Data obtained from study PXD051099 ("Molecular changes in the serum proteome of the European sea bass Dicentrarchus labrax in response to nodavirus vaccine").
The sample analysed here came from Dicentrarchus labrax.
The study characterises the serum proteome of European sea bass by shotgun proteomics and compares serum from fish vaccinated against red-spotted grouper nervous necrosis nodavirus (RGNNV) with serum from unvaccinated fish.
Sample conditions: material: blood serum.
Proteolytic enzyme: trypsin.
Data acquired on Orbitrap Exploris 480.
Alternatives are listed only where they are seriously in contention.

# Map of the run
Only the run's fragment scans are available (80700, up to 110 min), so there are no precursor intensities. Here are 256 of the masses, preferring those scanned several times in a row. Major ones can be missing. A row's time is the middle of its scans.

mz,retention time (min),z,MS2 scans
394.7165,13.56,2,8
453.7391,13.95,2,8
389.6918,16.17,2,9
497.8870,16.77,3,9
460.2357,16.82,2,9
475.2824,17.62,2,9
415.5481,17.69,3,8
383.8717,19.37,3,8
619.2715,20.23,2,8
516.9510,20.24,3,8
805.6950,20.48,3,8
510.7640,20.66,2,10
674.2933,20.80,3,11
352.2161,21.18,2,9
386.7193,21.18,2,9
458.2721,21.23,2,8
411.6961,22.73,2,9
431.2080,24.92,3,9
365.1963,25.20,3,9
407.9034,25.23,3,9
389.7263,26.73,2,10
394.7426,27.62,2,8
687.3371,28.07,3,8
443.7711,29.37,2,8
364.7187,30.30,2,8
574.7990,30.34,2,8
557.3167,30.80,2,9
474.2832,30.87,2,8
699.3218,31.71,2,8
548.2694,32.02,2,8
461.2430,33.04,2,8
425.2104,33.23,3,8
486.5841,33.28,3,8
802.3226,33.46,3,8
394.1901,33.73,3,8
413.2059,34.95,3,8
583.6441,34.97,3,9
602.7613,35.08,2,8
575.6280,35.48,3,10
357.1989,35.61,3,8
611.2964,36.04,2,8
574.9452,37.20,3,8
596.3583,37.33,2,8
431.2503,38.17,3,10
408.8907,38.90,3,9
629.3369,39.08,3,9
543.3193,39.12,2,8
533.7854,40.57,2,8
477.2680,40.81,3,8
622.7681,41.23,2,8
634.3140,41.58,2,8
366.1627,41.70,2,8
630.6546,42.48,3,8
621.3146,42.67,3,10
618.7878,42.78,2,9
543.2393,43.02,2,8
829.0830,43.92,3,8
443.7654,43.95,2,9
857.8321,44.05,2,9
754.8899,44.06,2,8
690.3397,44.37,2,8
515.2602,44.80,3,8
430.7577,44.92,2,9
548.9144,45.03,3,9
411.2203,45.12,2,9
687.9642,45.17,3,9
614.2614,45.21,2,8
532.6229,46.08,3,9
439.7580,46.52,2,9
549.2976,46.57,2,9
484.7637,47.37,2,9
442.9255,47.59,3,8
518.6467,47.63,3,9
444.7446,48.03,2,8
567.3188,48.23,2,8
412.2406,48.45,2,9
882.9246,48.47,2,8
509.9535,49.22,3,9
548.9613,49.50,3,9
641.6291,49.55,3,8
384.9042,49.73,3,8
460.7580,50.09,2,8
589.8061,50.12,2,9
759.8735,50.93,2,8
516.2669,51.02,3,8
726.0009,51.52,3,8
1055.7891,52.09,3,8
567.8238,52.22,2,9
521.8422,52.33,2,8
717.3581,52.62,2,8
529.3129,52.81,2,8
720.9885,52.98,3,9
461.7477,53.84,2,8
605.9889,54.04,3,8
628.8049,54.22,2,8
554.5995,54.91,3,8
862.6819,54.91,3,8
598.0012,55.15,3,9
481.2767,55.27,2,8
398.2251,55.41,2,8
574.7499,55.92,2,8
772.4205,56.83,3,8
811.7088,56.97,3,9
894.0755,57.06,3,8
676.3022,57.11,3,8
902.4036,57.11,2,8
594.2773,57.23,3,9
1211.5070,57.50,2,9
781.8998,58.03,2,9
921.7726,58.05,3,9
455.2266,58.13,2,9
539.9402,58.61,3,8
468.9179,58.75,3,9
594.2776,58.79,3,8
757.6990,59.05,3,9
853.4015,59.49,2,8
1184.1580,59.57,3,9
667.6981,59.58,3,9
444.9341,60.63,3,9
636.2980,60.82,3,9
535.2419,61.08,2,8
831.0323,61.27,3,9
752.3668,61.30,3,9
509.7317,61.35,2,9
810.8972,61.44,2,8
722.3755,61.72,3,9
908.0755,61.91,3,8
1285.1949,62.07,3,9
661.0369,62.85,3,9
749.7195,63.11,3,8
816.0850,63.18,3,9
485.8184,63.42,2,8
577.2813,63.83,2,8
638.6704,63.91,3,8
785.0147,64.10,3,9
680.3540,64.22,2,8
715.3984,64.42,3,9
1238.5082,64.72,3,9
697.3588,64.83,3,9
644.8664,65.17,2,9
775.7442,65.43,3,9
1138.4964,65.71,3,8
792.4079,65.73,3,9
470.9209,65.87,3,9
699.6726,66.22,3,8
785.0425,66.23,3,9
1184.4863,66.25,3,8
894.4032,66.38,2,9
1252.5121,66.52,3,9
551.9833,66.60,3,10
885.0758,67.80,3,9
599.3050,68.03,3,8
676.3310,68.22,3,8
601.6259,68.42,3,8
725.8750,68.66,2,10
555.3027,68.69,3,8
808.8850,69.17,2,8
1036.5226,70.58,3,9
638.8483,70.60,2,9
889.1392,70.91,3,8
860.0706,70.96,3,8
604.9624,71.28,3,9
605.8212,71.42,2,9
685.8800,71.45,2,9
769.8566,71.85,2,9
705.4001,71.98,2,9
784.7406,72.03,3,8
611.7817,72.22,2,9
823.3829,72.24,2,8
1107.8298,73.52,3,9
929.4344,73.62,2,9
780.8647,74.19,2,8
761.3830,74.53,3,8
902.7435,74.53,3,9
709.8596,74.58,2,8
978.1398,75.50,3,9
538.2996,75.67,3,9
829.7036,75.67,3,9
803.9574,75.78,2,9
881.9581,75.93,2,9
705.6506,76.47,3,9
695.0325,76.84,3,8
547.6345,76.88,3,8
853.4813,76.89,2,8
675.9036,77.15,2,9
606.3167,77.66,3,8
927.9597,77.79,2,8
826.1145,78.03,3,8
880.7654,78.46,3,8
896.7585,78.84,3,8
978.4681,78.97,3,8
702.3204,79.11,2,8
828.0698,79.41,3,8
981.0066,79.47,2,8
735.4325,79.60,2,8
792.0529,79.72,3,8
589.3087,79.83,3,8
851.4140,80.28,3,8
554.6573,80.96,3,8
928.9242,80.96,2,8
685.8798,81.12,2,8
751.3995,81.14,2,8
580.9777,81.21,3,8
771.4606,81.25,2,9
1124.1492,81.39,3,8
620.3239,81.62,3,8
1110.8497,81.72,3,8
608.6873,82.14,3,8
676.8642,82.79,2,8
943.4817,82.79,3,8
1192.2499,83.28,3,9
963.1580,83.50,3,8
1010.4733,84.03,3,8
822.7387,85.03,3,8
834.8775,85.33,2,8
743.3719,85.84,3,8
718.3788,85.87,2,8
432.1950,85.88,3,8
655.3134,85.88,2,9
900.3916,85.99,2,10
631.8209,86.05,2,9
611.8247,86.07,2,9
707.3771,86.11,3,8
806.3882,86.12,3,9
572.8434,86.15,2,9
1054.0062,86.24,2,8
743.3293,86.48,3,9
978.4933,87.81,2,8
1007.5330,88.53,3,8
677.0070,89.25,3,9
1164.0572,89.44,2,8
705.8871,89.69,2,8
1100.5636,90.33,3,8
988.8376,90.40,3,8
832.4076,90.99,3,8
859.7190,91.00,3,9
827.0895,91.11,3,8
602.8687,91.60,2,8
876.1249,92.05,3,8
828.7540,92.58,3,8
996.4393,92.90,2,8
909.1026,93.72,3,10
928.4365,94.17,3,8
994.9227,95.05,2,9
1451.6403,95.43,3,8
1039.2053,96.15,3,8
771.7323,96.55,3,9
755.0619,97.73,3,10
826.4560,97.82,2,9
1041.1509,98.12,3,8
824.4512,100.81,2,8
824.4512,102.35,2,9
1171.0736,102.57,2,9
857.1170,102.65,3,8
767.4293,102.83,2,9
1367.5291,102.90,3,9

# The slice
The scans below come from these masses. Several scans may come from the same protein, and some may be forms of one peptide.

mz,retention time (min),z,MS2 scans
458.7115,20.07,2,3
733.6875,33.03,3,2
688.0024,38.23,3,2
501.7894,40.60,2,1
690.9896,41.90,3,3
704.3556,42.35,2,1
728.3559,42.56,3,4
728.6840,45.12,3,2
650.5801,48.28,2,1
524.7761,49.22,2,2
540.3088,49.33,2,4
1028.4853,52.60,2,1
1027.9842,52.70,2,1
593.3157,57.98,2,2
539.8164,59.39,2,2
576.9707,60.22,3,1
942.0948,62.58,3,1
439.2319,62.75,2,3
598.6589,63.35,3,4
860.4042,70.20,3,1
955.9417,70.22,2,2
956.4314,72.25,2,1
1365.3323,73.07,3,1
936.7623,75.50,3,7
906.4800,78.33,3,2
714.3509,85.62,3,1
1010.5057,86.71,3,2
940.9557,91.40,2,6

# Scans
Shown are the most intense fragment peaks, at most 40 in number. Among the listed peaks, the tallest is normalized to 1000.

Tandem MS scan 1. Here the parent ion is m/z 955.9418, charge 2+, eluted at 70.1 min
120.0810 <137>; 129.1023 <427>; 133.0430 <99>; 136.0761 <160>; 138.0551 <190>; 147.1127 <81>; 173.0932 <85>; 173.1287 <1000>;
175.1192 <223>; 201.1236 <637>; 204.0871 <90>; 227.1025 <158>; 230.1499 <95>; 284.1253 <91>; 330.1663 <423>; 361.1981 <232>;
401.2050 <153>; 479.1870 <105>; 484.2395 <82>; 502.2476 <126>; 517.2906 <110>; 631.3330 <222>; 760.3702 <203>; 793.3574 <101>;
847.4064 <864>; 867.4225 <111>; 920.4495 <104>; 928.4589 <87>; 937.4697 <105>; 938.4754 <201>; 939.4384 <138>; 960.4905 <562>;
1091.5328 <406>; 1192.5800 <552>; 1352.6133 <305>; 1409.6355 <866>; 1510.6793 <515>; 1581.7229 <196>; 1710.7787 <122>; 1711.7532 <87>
Potential peptides:
#1 SIEATGC(cam)TMLSENGVWR (confident)
From: C-type lectin domain-containing protein (A0A8C4DMR5)
Identified fragments:
133.0430 imm C(cam)
173.0932 int AT
173.1287 a2
175.1192 y1
201.1236 b2
330.1663 b3
361.1981 y2
401.2050 b4
484.2395 b5-H2O
502.2476 b5
517.2906 y4
631.3330 y5
760.3702 y6
847.4064 y7
960.4905 y8
1091.5328 y9
1192.5800 y10
1352.6133 y11
1409.6355 y12
1510.6793 y13
1581.7229 y14
1710.7787 y15

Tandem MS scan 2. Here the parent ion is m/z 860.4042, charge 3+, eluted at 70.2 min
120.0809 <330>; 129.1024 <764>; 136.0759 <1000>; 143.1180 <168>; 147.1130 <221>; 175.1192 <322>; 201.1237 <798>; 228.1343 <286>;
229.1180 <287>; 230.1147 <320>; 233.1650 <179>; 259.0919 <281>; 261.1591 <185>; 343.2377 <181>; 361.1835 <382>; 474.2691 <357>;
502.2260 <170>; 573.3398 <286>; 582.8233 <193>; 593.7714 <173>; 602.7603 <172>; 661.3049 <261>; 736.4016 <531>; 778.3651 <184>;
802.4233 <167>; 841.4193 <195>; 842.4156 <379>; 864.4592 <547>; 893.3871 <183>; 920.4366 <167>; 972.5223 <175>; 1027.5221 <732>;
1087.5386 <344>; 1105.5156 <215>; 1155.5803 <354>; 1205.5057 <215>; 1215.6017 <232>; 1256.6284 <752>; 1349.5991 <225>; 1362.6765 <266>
Potential peptides: unidentified

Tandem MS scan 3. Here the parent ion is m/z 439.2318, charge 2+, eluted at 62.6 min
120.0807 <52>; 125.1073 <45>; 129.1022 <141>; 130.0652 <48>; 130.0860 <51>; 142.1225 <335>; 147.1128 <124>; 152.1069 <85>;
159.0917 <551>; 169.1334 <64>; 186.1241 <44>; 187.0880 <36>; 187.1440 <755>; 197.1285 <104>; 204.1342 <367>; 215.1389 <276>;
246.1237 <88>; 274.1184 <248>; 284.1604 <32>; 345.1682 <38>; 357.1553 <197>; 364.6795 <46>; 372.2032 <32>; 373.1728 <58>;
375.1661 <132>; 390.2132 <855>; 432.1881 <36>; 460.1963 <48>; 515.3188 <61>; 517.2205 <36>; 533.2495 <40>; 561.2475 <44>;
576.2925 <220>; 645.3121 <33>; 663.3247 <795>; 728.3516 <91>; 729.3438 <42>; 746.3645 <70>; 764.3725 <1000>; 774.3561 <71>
Potential peptides:
#1 LC(cam)QSKGGK (possible)
From: Ig-like domain-containing protein (A0A8C4ITR9), if the peptide is right
Identified fragments:
129.1022 y1-H2O
130.0860 y1-NH3
147.1128 y1
186.1241 y2-H2O
204.1342 y2
246.1237 a2
274.1184 b2
746.3645 y7-H2O
764.3725 y7

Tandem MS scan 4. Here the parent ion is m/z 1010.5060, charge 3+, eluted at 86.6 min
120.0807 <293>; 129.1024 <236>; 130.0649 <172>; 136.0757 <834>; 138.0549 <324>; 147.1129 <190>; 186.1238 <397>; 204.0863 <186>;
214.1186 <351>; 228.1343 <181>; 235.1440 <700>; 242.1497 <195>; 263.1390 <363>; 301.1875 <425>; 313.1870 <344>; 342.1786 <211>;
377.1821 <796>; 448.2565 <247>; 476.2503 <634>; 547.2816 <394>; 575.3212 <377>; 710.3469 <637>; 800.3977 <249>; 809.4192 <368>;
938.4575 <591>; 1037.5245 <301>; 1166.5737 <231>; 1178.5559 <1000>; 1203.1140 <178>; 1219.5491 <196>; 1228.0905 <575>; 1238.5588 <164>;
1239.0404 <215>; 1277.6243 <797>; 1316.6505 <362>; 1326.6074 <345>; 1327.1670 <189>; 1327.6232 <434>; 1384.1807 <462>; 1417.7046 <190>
Potential peptides:
#1 YVNVVVPGRNEYLSLC(cam)EVEVYGSRLD (probable)
From: F5/8 type C domain-containing protein (LOC127367577, A0A8C4DJV4)
Identified fragments:
136.0757 imm Y
186.1238 int VN-CO
214.1186 int VN
235.1440 a2
263.1390 b2
313.1870 int VNV
377.1821 b3
448.2565 a4
476.2503 b4
547.2816 y5
575.3212 b5
710.3469 y6
809.4192 y7
938.4575 y8
1037.5245 y9
1166.5737 y10
1178.5559 y20++
1228.0905 y21++
1277.6243 y22++
1326.6074 y11
1327.1670 y23++
1384.1807 y24++

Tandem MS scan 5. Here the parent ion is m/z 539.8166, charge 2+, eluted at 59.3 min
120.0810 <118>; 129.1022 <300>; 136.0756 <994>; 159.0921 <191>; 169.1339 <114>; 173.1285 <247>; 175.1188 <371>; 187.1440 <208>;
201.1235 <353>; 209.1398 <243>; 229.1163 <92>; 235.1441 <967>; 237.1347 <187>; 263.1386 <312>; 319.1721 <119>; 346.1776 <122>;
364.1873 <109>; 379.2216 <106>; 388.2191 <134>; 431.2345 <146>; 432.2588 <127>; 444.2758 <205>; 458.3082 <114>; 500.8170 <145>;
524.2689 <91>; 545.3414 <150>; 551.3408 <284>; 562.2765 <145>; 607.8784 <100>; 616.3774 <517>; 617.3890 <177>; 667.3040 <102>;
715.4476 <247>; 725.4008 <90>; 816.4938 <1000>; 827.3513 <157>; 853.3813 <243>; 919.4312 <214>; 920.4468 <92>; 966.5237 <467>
Potential peptides:
#1 YVTVALLGSR (confident)
From: F5/8 type C domain-containing protein (LOC127367577, A0A8C4DJV4)
Identified fragments:
136.0756 imm Y
173.1285 int VT-CO
175.1188 y1
201.1235 int VT
235.1441 a2
263.1386 b2
319.1721 y3
346.1776 b3-H2O
364.1873 b3
432.2588 y4
545.3414 y5
616.3774 y6
715.4476 y7
816.4938 y8

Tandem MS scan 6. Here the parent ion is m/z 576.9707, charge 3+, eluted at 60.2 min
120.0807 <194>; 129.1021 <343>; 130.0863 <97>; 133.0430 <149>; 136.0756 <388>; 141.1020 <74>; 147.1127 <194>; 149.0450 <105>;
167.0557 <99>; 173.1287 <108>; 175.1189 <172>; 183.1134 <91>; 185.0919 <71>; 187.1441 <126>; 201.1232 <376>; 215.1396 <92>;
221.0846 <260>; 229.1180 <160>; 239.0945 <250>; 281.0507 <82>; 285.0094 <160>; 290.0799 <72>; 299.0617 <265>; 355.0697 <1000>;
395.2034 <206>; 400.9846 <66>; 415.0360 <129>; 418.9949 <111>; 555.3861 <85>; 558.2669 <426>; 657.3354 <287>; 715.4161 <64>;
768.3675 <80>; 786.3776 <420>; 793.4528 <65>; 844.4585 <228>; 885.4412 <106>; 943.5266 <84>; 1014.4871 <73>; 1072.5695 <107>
Potential peptides:
#1 KVLTLC(cam)EVEVYGYR (confident)
From: F5/8 type C domain-containing protein (LOC127367577, A0A8C4DJV4)
Identified fragments:
133.0430 imm C(cam)
136.0756 imm Y
175.1189 y1
395.2034 y3
555.3861 b5
558.2669 y4
657.3354 y5
715.4161 b6
768.3675 y6-H2O
786.3776 y6
844.4585 b7
885.4412 y7
943.5266 b8
1014.4871 y8
1072.5695 b9

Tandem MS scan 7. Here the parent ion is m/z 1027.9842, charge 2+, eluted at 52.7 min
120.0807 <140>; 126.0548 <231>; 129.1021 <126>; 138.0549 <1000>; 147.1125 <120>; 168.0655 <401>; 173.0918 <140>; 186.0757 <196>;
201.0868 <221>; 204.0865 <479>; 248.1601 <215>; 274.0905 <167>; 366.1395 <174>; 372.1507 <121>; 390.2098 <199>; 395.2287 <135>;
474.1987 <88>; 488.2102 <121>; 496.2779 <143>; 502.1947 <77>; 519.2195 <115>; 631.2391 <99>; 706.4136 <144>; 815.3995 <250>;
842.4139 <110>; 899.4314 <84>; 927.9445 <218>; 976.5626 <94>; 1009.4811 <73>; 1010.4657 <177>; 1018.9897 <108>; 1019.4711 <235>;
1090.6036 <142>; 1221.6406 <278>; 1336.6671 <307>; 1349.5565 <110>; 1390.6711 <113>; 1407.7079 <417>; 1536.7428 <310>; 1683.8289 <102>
Potential peptides:
#1 AEGNFEADMNNRPLTFTK (confident)
From: C-type lectin domain-containing protein (A0A8C4DMR5)
Identified fragments:
120.0807 imm F
129.1021 y1-H2O
147.1125 y1
173.0918 a2
201.0868 b2
248.1601 y2
372.1507 b4
395.2287 y3
496.2779 y4
502.1947 b5-NH3
519.2195 b5
631.2391 b6-NH3
706.4136 y6
842.4139 y14++
899.4314 y15++
927.9445 y16++
976.5626 y8
1019.4711 p-NH3++
1090.6036 y9
1221.6406 y10
1336.6671 y11
1349.5565 b12
1390.6711 y12-NH3
1407.7079 y12
1536.7428 y13
1683.8289 y14

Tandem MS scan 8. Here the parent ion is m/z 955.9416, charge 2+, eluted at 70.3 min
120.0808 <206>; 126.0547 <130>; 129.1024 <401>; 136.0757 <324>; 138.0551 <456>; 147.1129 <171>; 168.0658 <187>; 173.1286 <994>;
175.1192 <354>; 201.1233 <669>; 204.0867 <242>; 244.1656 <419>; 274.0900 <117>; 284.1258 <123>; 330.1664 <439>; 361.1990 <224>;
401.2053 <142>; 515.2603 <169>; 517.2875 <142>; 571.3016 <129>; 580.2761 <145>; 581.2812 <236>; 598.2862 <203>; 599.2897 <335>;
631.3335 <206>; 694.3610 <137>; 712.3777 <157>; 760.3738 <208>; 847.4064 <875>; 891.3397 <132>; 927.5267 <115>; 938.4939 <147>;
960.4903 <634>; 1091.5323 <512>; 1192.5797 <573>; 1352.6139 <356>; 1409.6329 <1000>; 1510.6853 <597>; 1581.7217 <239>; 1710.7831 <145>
The same precursor as scan 1 and at about the same time. The peaks in common include that scan's y7, y8, y9, y10, y11, y12, y13 and y14.
Potential peptides:
#1 SIEATGC(cam)TMLSENGVWR (confident)
From: C-type lectin domain-containing protein (A0A8C4DMR5)
Identified fragments:
173.1286 a2
175.1192 y1
201.1233 b2
330.1664 b3
361.1990 y2
401.2053 b4
517.2875 y4
631.3335 y5
760.3738 y6
847.4064 y7
960.4903 y8
1091.5323 y9
1192.5797 y10
1352.6139 y11
1409.6329 y12
1510.6853 y13
1581.7217 y14

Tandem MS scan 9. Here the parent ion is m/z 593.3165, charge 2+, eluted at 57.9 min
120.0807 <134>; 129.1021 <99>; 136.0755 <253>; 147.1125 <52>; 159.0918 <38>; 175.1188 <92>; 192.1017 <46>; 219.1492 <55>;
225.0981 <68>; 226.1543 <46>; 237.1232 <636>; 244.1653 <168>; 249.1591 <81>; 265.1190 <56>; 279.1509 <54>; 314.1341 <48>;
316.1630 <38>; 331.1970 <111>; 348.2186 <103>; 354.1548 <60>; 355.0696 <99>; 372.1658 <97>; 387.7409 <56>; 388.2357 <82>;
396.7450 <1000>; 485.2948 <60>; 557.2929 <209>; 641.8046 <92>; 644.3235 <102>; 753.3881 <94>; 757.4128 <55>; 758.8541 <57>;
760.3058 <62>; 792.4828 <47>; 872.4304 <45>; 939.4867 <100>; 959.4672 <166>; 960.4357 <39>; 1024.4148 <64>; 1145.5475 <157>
Potential peptides:
#1 VFSVSITNYR (probable)
From: F5/8 type C domain-containing protein (LOC127367577, A0A8C4DJV4)
Identified fragments:
120.0807 imm F
136.0755 imm Y
175.1188 y1
219.1492 a2
316.1630 b3-H2O
753.3881 y6
939.4867 y8
Likely co-fragmented peptide: TYFSHWSDLSPESPK, charge 3, m/z 594.28; its peaks: y1 147.1125, y2 244.1653, b2 265.1190, y3 331.1970, y5 557.2929, y6 644.3235, y7 757.4128, y8 872.4304, y9 959.4672, b8 1024.4148, y10 1145.5475

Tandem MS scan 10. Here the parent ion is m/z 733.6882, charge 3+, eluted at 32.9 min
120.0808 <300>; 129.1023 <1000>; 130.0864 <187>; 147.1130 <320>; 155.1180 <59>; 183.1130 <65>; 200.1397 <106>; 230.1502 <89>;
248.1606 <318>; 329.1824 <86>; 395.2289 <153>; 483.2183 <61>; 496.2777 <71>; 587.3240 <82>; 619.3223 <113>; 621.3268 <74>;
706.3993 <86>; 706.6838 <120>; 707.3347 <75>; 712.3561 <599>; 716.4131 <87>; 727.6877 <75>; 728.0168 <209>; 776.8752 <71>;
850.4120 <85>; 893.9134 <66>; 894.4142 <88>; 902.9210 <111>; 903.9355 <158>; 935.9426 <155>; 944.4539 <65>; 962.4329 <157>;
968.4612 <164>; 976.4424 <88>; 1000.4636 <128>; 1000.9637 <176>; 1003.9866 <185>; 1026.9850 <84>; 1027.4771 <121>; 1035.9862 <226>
Relative to scan 7, the neutral mass is about 144.09 Da heavier. The peaks in common include scan 7's y1, y2, y3 and y4.
Potential peptides:
#1 KAEGNFEADM(ox)NNRPLTFTK (confident)
From: C-type lectin domain-containing protein (A0A8C4DMR5)
Identified fragments:
120.0808 imm F
129.1023 y1-H2O
130.0864 y1-NH3
147.1130 y1
183.1130 b2-NH3
200.1397 b2
230.1502 y2-H2O
248.1606 y2
329.1824 b3
395.2289 y3
483.2183 b5-NH3
496.2777 y4
587.3240 y10-CH4SO++
619.3223 y10++
712.3561 y12++
727.6877 p-H2O+++
728.0168 p-NH3+++
776.8752 y13++
850.4120 y14++
893.9134 b16-H2O++
894.4142 b16-NH3++
902.9210 b16++
935.9426 y16++
968.4612 y17-CH4SO++
1000.4636 y17++
1000.9637 y17++ 13C
1003.9866 y18-CH4SO++
1026.9850 b18++
1027.4771 y18-NH3++
1035.9862 y18++

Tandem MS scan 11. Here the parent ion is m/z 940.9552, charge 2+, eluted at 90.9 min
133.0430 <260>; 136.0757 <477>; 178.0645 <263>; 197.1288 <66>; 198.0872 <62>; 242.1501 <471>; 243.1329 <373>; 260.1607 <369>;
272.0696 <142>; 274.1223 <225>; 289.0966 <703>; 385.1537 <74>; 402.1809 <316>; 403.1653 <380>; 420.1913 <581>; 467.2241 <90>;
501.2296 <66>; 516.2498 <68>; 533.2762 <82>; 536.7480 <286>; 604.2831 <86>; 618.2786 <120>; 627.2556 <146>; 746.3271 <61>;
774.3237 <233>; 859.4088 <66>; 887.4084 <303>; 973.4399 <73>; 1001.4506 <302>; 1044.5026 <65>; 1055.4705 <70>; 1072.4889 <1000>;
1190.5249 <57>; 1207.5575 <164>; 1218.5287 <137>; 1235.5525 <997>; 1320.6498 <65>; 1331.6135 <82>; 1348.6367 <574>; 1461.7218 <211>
Potential peptides:
#1 VTHEC(cam)FLNAYIIC(cam)QL (confident)
From: C-type lectin domain-containing protein (A0A8C4DMR5)
Identified fragments:
133.0430 imm C(cam)
136.0757 imm Y
242.1501 y2-H2O
243.1329 y2-NH3
260.1607 y2
274.1223 int IC(cam)
289.0966 int C(cam)Q
402.1809 y3-H2O
403.1653 y3-NH3
420.1913 y3
467.2241 b4
501.2296 b8++
516.2498 y4-NH3
533.2762 y4
536.7480 b9++
618.2786 b10++
627.2556 b5
746.3271 a6
774.3237 b6
859.4088 a7
887.4084 b7
1001.4506 b8
1055.4705 b9-NH3
1072.4889 b9
1207.5575 a10
1218.5287 b10-NH3
1235.5525 b10
1320.6498 a11
1331.6135 b11-NH3
1348.6367 b11
1461.7218 b12

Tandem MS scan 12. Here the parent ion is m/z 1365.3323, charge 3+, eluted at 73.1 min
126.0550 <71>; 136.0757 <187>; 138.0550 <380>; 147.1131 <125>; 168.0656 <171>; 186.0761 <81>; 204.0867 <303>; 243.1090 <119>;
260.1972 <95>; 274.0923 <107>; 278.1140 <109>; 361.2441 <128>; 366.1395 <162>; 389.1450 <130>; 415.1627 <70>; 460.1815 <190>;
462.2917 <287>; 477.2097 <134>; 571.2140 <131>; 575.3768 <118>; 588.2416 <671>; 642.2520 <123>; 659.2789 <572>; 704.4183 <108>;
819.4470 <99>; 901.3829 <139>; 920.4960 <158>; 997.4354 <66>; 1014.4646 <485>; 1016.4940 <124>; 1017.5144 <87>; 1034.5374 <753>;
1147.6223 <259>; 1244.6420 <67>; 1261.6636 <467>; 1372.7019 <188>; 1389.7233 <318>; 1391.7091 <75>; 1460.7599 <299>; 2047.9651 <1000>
Potential peptides: no confident match

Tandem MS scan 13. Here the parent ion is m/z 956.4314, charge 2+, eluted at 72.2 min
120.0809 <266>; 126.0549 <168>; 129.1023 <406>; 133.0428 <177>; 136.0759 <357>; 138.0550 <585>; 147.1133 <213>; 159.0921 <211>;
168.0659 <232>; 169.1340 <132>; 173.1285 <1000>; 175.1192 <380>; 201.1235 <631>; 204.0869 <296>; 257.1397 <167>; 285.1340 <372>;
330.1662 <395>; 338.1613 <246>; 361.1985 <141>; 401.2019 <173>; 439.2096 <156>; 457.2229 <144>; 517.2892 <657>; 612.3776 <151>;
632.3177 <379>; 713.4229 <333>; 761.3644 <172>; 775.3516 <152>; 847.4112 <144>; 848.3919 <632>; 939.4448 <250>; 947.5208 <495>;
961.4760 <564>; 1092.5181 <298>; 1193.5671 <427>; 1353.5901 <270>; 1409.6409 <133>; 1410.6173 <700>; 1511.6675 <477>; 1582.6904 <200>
Relative to scan 1, the neutral mass is about 0.98 Da heavier. Recurring here: that scan's b2, b3, b4, y1, y2 and y4. Shifted by that mass: scan 1's y5 to 632.3177, y6 to 761.3644, y7 to 848.3919, y8 to 961.4760, y9 to 1092.5181.
Potential peptides:
#1 SIEATGC(cam)TMLSEN(deam)GVWR (confident)
From: C-type lectin domain-containing protein (A0A8C4DMR5)
Identified fragments:
133.0428 imm C(cam)
159.0921 imm W
173.1285 a2
175.1192 y1
201.1235 b2
330.1662 b3
361.1985 y2
401.2019 b4
517.2892 y4
632.3177 y5
761.3644 y6
848.3919 y7
961.4760 y8
1092.5181 y9
1193.5671 y10
1353.5901 y11
1410.6173 y12
1511.6675 y13
1582.6904 y14

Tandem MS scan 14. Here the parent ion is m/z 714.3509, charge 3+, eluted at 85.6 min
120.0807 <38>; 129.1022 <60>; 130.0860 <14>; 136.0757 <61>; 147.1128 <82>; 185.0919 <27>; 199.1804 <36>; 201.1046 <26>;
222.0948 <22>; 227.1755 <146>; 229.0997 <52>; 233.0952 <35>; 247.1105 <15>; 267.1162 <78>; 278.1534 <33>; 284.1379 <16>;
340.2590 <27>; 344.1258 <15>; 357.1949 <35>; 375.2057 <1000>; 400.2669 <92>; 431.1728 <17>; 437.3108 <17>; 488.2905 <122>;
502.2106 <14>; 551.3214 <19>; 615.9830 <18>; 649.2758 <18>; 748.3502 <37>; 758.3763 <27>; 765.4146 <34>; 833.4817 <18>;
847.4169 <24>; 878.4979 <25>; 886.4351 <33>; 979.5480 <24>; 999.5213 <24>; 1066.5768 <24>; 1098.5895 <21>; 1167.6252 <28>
Potential peptides: no confident match
Part of the spectrum fits: EMTSTIDVGLSFK, charge 2, m/z 714.35; its peaks: y1 147.1128, y5 551.3214, y7 765.4146, y8 878.4979, y9 979.5480, y10 1066.5768, y11 1167.6252

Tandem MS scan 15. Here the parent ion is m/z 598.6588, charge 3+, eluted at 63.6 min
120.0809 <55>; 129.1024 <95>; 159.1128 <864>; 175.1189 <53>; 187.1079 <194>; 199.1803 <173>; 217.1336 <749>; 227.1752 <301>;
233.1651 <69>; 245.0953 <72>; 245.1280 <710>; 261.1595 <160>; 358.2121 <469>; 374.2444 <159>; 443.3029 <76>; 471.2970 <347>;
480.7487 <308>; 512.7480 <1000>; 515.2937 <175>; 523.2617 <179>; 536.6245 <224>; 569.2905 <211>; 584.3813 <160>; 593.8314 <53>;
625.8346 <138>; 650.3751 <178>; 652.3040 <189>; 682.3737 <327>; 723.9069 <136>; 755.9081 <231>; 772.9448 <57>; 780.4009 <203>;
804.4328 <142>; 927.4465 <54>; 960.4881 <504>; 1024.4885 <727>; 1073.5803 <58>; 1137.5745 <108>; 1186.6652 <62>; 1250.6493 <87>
Potential peptides: unknown

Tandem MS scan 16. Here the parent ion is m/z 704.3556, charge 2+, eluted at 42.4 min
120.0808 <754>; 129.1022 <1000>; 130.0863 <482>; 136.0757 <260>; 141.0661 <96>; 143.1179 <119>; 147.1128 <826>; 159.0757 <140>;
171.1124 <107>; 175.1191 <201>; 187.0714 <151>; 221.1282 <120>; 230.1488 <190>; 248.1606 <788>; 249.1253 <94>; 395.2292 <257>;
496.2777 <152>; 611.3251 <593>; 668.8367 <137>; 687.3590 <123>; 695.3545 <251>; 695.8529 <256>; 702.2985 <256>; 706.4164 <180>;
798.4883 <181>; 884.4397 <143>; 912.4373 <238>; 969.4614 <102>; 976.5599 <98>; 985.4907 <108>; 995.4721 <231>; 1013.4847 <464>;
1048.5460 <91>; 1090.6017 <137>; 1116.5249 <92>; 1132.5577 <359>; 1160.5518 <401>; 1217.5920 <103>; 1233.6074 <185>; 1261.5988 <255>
Against scan 7, the neutral mass is about 647.26 Da lighter. Recurring here: scan 7's y1, y2, y3, y4, y6, y8 and y9. Moved by the same mass: that scan's b12 to 702.2985 (b6 here).
Potential peptides:
#1 ADMNNRPLTFTK (confident)
From: C-type lectin domain-containing protein (A0A8C4DMR5)
Identified fragments:
120.0808 imm F
129.1022 y1-H2O
130.0863 y1-NH3
147.1128 y1
159.0757 a2
187.0714 b2
221.1282 int TF-CO
230.1488 y2-H2O
248.1606 y2
249.1253 int TF
395.2292 y3
496.2777 y4
611.3251 y10++
668.8367 y11++
695.3545 p-H2O++
695.8529 p-H2O++ 13C
702.2985 b6
706.4164 y6
884.4397 a8
912.4373 b8
976.5599 y8
985.4907 a9
995.4721 b9-H2O
1013.4847 b9
1090.6017 y9
1132.5577 a10
1160.5518 b10
1233.6074 a11
1261.5988 b11

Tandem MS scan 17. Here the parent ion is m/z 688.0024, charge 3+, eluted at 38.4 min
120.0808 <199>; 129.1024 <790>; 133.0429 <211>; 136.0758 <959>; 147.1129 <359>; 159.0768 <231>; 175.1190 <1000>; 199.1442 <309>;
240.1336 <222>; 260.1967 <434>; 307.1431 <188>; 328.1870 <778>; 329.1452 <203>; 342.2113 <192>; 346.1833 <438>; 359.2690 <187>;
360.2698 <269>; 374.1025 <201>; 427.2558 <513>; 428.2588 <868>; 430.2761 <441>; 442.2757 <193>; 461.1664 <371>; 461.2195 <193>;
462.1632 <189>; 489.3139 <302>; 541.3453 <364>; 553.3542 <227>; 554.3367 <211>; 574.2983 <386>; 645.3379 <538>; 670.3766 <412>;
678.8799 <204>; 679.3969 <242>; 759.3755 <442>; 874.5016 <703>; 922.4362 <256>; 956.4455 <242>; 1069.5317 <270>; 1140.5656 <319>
Potential peptides:
#1 ASQSSLHSTGIAYNAIDGNR (confident)
From: F5/8 type C domain-containing protein (LOC127367577, A0A8C4DJV4)
Identified fragments:
136.0758 imm Y
159.0768 b2
175.1190 y1
346.1833 y3
574.2983 y5
645.3379 y6
759.3755 y7
922.4362 y8
956.4455 b10
1069.5317 b11
1140.5656 b12

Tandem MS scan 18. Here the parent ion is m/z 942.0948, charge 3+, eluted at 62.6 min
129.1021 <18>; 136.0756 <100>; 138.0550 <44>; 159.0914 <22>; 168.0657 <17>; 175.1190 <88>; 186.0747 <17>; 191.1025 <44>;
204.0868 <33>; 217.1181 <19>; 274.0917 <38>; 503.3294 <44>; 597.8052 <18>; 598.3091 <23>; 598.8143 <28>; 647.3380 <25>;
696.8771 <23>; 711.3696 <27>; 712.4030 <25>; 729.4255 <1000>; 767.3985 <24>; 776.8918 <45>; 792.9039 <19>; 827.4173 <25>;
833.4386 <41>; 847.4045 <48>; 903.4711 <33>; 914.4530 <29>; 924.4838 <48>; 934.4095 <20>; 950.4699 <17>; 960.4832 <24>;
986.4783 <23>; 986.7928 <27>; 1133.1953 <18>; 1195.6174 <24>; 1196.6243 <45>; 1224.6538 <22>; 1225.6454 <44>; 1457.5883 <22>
Relative to scan 1, this peptide measures about 913.39 Da heavier. The peaks in common include scan 1's y1, y7 and y8.
Potential peptides:
#1 WGEGQPDKSIEATGC(cam)TM(ox)LSENGVWR (possible)
From: C-type lectin domain-containing protein (A0A8C4DMR5), if the peptide is right
Identified fragments:
159.0914 imm W
175.1190 y1
847.4045 y7
960.4832 y8

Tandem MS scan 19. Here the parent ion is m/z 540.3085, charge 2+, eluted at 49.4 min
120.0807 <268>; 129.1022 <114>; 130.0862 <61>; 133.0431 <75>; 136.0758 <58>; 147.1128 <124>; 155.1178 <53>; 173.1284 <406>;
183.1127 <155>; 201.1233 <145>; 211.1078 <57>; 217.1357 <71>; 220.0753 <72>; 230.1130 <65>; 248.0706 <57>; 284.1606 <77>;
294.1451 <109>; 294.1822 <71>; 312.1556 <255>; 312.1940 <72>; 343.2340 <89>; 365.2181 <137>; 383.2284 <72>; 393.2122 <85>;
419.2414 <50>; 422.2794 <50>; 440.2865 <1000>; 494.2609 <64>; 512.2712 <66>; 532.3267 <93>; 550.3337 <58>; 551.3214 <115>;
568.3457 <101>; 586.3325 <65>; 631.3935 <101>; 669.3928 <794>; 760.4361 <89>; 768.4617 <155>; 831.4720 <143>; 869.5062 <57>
Potential peptides:
#1 (pyro)-QTVSLQPVPK (probable)
#2 (pyro)-QVTSLQPVPK (unlikely)
From: CDK-activating kinase assembly factor MAT1 (mnat1, A0A8P4KET5)
Identified fragments, taking the likeliest candidate:
129.1022 y1-H2O
130.0862 y1-NH3
147.1128 y1
284.1606 a3
294.1451 b3-H2O
294.1822 int PVP
312.1556 b3
343.2340 y3
422.2794 y4-H2O
440.2865 y4
494.2609 b5-H2O
512.2712 b5
551.3214 y5-NH3
568.3457 y5
768.4617 y7
Likely co-fragmented peptide: C(cam)SAEVLFPR, charge 2, m/z 539.77; its peaks: b2 248.0706, y3 419.2414, y4 532.3267, y5 631.3935, y6 760.4361, y7 831.4720

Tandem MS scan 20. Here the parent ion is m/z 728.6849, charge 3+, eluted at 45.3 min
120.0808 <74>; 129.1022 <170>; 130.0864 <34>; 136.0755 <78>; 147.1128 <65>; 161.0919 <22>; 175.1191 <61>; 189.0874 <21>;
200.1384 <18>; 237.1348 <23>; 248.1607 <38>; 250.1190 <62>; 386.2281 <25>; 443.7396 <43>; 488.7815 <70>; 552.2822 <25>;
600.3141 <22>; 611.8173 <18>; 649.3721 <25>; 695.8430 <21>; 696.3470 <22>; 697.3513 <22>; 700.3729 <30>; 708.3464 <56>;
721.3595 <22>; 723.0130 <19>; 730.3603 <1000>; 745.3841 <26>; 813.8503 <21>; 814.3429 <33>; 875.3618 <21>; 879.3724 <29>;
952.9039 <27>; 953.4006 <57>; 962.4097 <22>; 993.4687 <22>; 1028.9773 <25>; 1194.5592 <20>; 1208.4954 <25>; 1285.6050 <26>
Relative to scan 10, this peptide measures about 15.01 Da lighter. Shared peaks include that scan's b2, y1 and y2. Shifted by that mass, divided by the ion's charge: that scan's y10++ to 611.8173.
Potential peptides:
#1 KAEGNFEADMN(deam)NRPLTFTK (probable)
From: C-type lectin domain-containing protein (A0A8C4DMR5)
Identified fragments:
120.0808 imm F
129.1022 y1-H2O
130.0864 y1-NH3
147.1128 y1
200.1384 b2
248.1607 y2
488.7815 y8++
611.8173 y10++
695.8430 y12-H2O++
696.3470 y12-H2O++ 13C
723.0130 p-NH3+++
962.4097 b9
1208.4954 b11

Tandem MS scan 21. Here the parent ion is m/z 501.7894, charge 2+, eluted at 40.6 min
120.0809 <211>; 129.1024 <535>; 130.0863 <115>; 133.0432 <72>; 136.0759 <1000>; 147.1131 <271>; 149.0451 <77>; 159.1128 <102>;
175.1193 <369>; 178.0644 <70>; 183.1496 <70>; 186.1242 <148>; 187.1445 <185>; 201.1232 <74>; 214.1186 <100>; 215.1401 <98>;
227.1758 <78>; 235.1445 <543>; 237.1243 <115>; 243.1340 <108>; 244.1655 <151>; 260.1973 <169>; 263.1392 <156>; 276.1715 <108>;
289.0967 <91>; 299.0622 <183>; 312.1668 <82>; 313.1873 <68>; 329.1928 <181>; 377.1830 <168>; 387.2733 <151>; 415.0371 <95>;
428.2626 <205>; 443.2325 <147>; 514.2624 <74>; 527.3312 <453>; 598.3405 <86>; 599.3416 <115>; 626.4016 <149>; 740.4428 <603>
Potential peptides:
#1 YVNVVVPGR (confident)
From: F5/8 type C domain-containing protein (LOC127367577, A0A8C4DJV4)
Identified fragments:
136.0759 imm Y
175.1193 y1
186.1242 int VN-CO
214.1186 int VN
235.1445 a2
263.1392 b2
312.1668 y3-NH3
313.1873 int VNV
329.1928 y3
377.1830 b3
428.2626 y4
527.3312 y5
626.4016 y6
740.4428 y7

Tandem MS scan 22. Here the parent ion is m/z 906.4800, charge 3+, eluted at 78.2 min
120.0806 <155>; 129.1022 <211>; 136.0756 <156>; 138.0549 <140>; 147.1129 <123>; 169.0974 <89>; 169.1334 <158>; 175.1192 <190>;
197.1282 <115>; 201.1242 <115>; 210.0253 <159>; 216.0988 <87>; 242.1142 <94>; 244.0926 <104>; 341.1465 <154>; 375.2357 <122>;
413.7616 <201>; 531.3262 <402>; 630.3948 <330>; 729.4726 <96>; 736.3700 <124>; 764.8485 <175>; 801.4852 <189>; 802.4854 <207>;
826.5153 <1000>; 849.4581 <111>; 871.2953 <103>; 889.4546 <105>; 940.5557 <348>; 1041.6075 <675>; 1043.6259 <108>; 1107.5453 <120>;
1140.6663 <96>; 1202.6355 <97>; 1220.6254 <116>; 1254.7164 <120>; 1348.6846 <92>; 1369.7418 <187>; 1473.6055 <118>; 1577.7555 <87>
Potential peptides:
#1 IDGAEIHIGNSLQDGGVTNPVVGVISR (confident)
From: F5/8 type C domain-containing protein (LOC127367577, A0A8C4DJV4)
Identified fragments:
169.1334 int PV-CO
175.1192 y1
197.1282 int PV
201.1242 a2
216.0988 int TN
244.0926 int QD
375.2357 y3
413.7616 y8++
531.3262 y5
630.3948 y6
736.3700 b7
826.5153 y8
849.4581 b8
940.5557 y9
1041.6075 y10
1107.5453 b11
1140.6663 y11
1220.6254 b12
1254.7164 y13
1348.6846 b13
1369.7418 y14
1577.7555 b16

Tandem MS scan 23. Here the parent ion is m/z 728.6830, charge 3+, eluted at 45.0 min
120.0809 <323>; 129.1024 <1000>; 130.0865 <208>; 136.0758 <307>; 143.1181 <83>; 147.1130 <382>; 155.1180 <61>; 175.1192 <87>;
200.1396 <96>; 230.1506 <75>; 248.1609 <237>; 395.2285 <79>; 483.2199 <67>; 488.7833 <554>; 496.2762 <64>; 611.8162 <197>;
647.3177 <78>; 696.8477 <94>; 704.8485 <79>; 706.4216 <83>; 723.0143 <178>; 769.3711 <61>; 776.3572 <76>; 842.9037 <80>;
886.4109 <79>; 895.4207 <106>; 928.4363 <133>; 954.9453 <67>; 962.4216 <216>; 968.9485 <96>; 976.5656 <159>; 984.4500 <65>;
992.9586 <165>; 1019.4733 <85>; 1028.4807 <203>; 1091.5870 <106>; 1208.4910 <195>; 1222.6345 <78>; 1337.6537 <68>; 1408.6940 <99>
Same precursor as scan 20 and at about the same time. Recurring here: scan 20's b2, b9, b11, y1, y2, y8++ and y10++.
Potential peptides:
#1 KAEGNFEADMN(deam)NRPLTFTK (confident)
From: C-type lectin domain-containing protein (A0A8C4DMR5)
Identified fragments:
120.0809 imm F
129.1024 y1-H2O
130.0865 y1-NH3
147.1130 y1
200.1396 b2
230.1506 y2-H2O
248.1609 y2
395.2285 y3
483.2199 b5-NH3
488.7833 y8++
496.2762 y4
611.8162 y10++
647.3177 b6
704.8485 y12++
706.4216 y6
723.0143 p-NH3+++
769.3711 y13++
776.3572 b7
842.9037 y14++
886.4109 b16-H2O++
895.4207 b16++
928.4363 y16++
962.4216 b9
968.9485 b17++
976.5656 y8
984.4500 y17-NH3++
992.9586 y17++
1019.4733 b18++
1028.4807 y18++
1091.5870 y9
1208.4910 b11
1222.6345 y10
1337.6537 y11
1408.6940 y12

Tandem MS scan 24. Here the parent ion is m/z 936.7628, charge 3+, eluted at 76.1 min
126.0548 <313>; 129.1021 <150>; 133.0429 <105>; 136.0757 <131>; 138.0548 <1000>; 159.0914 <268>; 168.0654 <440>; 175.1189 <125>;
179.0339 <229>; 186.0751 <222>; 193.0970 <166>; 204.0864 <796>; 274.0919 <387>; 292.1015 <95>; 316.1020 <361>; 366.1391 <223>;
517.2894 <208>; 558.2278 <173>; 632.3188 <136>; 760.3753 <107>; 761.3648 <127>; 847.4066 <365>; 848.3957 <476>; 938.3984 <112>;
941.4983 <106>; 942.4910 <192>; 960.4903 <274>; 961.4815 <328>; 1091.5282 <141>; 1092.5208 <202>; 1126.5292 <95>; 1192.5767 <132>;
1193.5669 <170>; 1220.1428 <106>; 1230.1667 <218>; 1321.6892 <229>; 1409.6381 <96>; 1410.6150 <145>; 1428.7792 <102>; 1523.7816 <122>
Against scan 1, the neutral mass is about 897.40 Da heavier. Recurring here: that scan's y1, y4, y6, y7, y8, y9, y10 and y12.
Potential peptides:
#1 WGEGQPDKSIEATGC(cam)TMLSENGVWR (probable)
From: C-type lectin domain-containing protein (A0A8C4DMR5)
Identified fragments:
133.0429 imm C(cam)
159.0914 imm W
175.1189 y1
517.2894 y4
558.2278 b5
760.3753 y6
847.4066 y7
960.4903 y8
1091.5282 y9
1192.5767 y10
1409.6381 y12

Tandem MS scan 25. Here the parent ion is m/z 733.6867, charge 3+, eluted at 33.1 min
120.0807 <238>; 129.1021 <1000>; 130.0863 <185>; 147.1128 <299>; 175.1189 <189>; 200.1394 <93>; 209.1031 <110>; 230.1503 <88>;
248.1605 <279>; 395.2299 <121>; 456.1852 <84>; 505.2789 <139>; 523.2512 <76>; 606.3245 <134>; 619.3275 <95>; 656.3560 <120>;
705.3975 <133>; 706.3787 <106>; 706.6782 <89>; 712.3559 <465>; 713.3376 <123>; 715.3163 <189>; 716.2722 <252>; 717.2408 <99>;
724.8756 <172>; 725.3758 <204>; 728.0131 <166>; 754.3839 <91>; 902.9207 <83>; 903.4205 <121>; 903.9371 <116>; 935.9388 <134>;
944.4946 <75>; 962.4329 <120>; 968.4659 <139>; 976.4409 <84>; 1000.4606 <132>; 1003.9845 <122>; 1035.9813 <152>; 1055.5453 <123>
The same precursor as scan 10 and at about the same time. Shared peaks include scan 10's y1, y2, y3, y10++, y12++, y16++, y17++ and y18++.
Potential peptides:
#1 KAEGNFEADM(ox)NNRPLTFTK (probable)
From: C-type lectin domain-containing protein (A0A8C4DMR5)
Identified fragments:
120.0807 imm F
129.1021 y1-H2O
130.0863 y1-NH3
147.1128 y1
200.1394 b2
230.1503 y2-H2O
248.1605 y2
395.2299 y3
619.3275 y10++
712.3559 y12++
728.0131 p-NH3+++
902.9207 b16++
903.4205 b16++ 13C
903.9371 y16-CH4SO++
935.9388 y16++
962.4329 b9
968.4659 y17-CH4SO++
976.4409 b17++
1000.4606 y17++
1003.9845 y18-CH4SO++
1035.9813 y18++

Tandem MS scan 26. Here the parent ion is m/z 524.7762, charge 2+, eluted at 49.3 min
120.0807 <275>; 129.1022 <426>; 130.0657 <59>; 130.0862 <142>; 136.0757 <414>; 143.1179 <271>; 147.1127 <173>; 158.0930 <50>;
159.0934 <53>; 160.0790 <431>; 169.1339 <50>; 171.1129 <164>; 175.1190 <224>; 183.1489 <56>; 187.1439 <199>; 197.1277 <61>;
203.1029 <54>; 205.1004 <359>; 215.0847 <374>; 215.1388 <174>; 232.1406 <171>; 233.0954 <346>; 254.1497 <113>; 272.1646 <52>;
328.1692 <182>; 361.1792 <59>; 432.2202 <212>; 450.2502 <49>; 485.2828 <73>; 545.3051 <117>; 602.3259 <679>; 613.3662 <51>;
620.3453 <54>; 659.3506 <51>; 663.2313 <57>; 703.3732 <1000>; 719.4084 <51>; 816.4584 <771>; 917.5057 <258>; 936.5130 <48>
Potential peptides:
#1 MTLTGLAEGR (confident)
From: F5/8 type C domain-containing protein (LOC127367577, A0A8C4DJV4)
Identified fragments:
143.1179 int GL-CO
158.0930 y1-NH3
171.1129 int GL
175.1190 y1
187.1439 int TL-CO
197.1277 int TL-H2O
205.1004 a2
215.0847 b2-H2O
215.1388 int TL
232.1406 y2
233.0954 b2
328.1692 b3-H2O
361.1792 y3
432.2202 y4
450.2502 y9-H2O++
545.3051 y5
602.3259 y6
703.3732 y7
816.4584 y8
917.5057 y9

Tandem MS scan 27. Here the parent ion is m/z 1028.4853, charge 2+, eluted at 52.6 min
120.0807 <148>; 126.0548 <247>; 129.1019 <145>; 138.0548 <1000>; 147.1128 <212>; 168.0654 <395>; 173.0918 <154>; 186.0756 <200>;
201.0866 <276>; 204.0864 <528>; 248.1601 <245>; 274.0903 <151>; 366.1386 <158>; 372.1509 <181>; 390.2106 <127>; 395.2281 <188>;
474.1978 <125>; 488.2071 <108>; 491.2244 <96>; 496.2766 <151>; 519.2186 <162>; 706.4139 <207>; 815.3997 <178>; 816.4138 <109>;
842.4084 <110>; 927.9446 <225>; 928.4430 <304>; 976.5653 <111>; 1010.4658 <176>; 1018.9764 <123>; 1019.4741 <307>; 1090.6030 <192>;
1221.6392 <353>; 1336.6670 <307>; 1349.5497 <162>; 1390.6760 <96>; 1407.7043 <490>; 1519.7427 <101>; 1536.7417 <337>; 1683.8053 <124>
Potential peptides:
#1 AEGNFEADMNNRPLTFTK isolated at M+1 (confident)
From: C-type lectin domain-containing protein (A0A8C4DMR5)
Identified fragments:
120.0807 imm F
129.1019 y1-H2O
147.1128 y1
173.0918 a2
201.0866 b2
248.1601 y2
372.1509 b4
395.2281 y3
491.2244 a5
496.2766 y4
519.2186 b5
706.4139 y6
842.4084 y14++
927.9446 y16++
928.4430 y16++ 13C
976.5653 y8
1018.9764 p-H2O++
1019.4741 p-NH3++
1090.6030 y9
1221.6392 y10
1336.6670 y11
1349.5497 b12
1390.6760 y12-NH3
1407.7043 y12
1536.7417 y13
1683.8053 y14

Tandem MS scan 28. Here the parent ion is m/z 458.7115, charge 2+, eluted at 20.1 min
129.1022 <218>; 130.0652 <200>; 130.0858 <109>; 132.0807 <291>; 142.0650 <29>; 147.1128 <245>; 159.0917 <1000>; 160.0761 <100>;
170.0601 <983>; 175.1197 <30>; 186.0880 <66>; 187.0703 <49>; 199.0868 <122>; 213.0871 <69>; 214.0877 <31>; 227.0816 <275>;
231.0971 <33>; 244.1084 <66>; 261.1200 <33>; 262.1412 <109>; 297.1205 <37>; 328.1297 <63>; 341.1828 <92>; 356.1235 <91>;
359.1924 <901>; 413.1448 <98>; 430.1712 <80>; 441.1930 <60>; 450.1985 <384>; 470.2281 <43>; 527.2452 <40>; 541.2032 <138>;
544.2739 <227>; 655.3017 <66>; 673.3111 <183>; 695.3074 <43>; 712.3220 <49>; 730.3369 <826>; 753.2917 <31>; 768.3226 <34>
Potential peptides:
#1 WGEGQPDK (confident)
From: C-type lectin domain-containing protein (A0A8C4DMR5)
Identified fragments:
129.1022 y1-H2O
130.0858 y1-NH3
147.1128 y1
159.0917 imm W
186.0880 int GQ
187.0703 int GE
213.0871 int PD
244.1084 b2
262.1412 y2
341.1828 y3-H2O
359.1924 y3
430.1712 b4
450.1985 p-NH3++
470.2281 y4-NH3
527.2452 y5-NH3
541.2032 b5-NH3
544.2739 y5
655.3017 y6-H2O
673.3111 y6
712.3220 y7-H2O
730.3369 y7
753.2917 b7-NH3

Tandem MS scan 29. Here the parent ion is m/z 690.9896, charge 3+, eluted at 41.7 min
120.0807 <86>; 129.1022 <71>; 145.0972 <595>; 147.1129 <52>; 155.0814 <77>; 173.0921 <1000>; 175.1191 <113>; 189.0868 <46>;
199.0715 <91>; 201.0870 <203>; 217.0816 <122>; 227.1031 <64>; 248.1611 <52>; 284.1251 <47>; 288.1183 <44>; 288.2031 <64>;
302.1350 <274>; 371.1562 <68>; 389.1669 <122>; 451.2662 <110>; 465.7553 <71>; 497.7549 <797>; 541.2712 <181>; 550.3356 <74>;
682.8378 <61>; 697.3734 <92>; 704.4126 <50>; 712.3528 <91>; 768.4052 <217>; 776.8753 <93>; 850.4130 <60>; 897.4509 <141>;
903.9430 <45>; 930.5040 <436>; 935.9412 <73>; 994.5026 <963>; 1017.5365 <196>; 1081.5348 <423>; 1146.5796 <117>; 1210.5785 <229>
Against scan 7, this peptide measures about 15.99 Da heavier. Shared peaks include that scan's b2, y1 and y2. Moved by the same mass, divided by the ion's charge: scan 7's y14++ to 850.4130, y16++ to 935.9412.
Potential peptides:
#1 AEGNFEADM(ox)NNRPLTFTK (probable)
From: C-type lectin domain-containing protein (A0A8C4DMR5)
Identified fragments:
120.0807 imm F
129.1022 y1-H2O
147.1129 y1
173.0921 a2
201.0870 b2
248.1611 y2
712.3528 y12++
776.8753 y13++
850.4130 y14++
903.9430 y16-CH4SO++
935.9412 y16++
Likely co-fragmented peptide: TAESPEAM(ox)VYLR, charge 2, m/z 691.83; its peaks: y1 175.1191, y2 288.2031, b3 302.1350, b4 389.1669, y3 451.2662, y4 550.3356, y5 697.3734, y6 768.4052, y7 897.4509, y8 994.5026, y9 1081.5348, y10 1210.5785

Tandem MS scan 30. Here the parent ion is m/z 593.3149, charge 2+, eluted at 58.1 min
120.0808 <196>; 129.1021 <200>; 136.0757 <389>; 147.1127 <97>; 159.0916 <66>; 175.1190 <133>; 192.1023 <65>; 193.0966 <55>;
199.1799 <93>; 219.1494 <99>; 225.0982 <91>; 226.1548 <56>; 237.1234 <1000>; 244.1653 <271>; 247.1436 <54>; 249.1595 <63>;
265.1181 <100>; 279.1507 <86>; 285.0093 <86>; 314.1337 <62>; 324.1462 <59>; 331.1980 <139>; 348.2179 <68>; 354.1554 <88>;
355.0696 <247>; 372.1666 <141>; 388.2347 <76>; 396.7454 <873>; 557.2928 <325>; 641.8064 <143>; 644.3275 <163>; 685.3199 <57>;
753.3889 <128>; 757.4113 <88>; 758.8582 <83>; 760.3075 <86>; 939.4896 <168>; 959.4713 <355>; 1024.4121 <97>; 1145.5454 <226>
The same precursor as scan 9 and at about the same time. Shared peaks include that scan's y1, y6 and y8.
Potential peptides:
#1 VFSVSITNYR (probable)
From: F5/8 type C domain-containing protein (LOC127367577, A0A8C4DJV4)
Identified fragments:
120.0808 imm F
136.0757 imm Y
175.1190 y1
219.1494 a2
247.1436 b2
753.3889 y6
939.4896 y8
Likely co-fragmented peptide: TYFSHWSDLSPESPK, charge 3, m/z 594.28; its peaks: y1 147.1127, y2 244.1653, b2 265.1181, y3 331.1980, y5 557.2928, y6 644.3275, y7 757.4113, y9 959.4713, b8 1024.4121, y10 1145.5454

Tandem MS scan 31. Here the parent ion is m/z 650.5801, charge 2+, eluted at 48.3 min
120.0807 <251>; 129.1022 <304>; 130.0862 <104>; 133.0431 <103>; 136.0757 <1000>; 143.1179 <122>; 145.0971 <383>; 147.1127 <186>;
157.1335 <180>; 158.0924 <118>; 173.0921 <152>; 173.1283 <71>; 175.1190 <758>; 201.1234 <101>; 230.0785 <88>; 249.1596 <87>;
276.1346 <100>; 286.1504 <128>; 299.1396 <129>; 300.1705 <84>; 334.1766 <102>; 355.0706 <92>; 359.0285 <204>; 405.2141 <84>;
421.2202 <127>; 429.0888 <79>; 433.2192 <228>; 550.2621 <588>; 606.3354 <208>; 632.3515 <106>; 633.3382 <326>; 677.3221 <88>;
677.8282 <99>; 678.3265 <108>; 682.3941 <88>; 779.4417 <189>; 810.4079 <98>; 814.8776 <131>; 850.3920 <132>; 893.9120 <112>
Potential peptides: unassigned

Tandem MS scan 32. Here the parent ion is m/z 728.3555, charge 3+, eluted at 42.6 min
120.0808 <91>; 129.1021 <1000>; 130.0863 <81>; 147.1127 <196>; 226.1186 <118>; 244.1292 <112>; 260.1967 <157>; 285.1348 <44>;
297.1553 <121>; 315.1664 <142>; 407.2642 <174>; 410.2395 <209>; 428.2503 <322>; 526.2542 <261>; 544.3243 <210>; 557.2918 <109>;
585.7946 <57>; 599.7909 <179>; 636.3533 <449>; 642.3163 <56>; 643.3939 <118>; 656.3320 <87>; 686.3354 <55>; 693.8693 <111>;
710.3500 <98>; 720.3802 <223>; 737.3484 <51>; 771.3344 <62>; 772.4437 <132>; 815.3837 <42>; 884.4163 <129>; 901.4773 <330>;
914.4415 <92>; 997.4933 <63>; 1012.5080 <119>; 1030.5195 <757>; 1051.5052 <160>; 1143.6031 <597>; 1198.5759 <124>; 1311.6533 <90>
Potential peptides:
#1 KAEGNFEADMNNRPLTFTK (possible)
From: C-type lectin domain-containing protein (A0A8C4DMR5), if the peptide is right
Identified fragments:
120.0808 imm F
129.1021 y1-H2O
130.0863 y1-NH3
147.1127 y1

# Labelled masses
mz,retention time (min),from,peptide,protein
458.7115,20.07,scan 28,WGEGQPDK,C-type lectin domain-containing protein (A0A8C4DMR5)
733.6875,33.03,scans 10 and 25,KAEGNFEADM(ox)NNRPLTFTK,C-type lectin domain-containing protein (A0A8C4DMR5)
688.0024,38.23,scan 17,ASQSSLHSTGIAYNAIDGNR,F5/8 type C domain-containing protein (A0A8C4DJV4)
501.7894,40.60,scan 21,YVNVVVPGR,F5/8 type C domain-containing protein (A0A8C4DJV4)
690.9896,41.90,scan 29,AEGNFEADM(ox)NNRPLTFTK,C-type lectin domain-containing protein (A0A8C4DMR5)
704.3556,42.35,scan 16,ADMNNRPLTFTK,C-type lectin domain-containing protein (A0A8C4DMR5)
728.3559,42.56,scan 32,KAEGNFEADMNNRPLTFTK (uncertain),"C-type lectin domain-containing protein (A0A8C4DMR5), if the peptide is right"
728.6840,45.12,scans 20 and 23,KAEGNFEADMN(deam)NRPLTFTK,C-type lectin domain-containing protein (A0A8C4DMR5)
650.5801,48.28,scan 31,no label,-
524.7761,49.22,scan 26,MTLTGLAEGR,F5/8 type C domain-containing protein (A0A8C4DJV4)
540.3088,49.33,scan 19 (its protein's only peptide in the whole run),(pyro)-QTVSLQPVPK,mnat1 (rests on one peptide)
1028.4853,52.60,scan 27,AEGNFEADMNNRPLTFTK isolated at M+1,C-type lectin domain-containing protein (A0A8C4DMR5)
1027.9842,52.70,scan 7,AEGNFEADMNNRPLTFTK,C-type lectin domain-containing protein (A0A8C4DMR5)
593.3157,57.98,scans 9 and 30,VFSVSITNYR,F5/8 type C domain-containing protein (A0A8C4DJV4)
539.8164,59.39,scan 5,YVTVALLGSR,F5/8 type C domain-containing protein (A0A8C4DJV4)
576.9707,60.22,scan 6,KVLTLC(cam)EVEVYGYR,F5/8 type C domain-containing protein (A0A8C4DJV4)
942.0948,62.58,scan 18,WGEGQPDKSIEATGC(cam)TM(ox)LSENGVWR (uncertain),"C-type lectin domain-containing protein (A0A8C4DMR5), if the peptide is right"
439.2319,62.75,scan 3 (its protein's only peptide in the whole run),LC(cam)QSKGGK (uncertain),"Ig-like domain-containing protein (A0A8C4ITR9), if the peptide is right (rests on one peptide)"
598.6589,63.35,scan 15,no label,-
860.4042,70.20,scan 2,no label,-
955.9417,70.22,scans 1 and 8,SIEATGC(cam)TMLSENGVWR,C-type lectin domain-containing protein (A0A8C4DMR5)
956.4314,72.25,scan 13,SIEATGC(cam)TMLSEN(deam)GVWR,C-type lectin domain-containing protein (A0A8C4DMR5)
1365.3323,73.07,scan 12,no label,-
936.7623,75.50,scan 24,WGEGQPDKSIEATGC(cam)TMLSENGVWR,C-type lectin domain-containing protein (A0A8C4DMR5)
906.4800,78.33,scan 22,IDGAEIHIGNSLQDGGVTNPVVGVISR,F5/8 type C domain-containing protein (A0A8C4DJV4)
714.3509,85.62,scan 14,no label,-
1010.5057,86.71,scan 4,YVNVVVPGRNEYLSLC(cam)EVEVYGSRLD,F5/8 type C domain-containing protein (A0A8C4DJV4)
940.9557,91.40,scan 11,VTHEC(cam)FLNAYIIC(cam)QL,C-type lectin domain-containing protein (A0A8C4DMR5)

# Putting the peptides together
- Scans 1, 7, 8, 10, 11, 13, 16, 20, 23, 24, 25, 27, 28 and 29: 7 peptides of C-type lectin domain-containing protein (A0A8C4DMR5). These scans cover residues 201-259 of its 259 residues. Scans 18 and 32 may belong here too.
- Scans 4, 5, 6, 9, 17, 21, 22, 26 and 30: 8 peptides of F5/8 type C domain-containing protein (LOC127367577, A0A8C4DJV4). These scans cover residues 95-121, 130-163, 176-195, 225-234 and 284-309 of its 309 residues.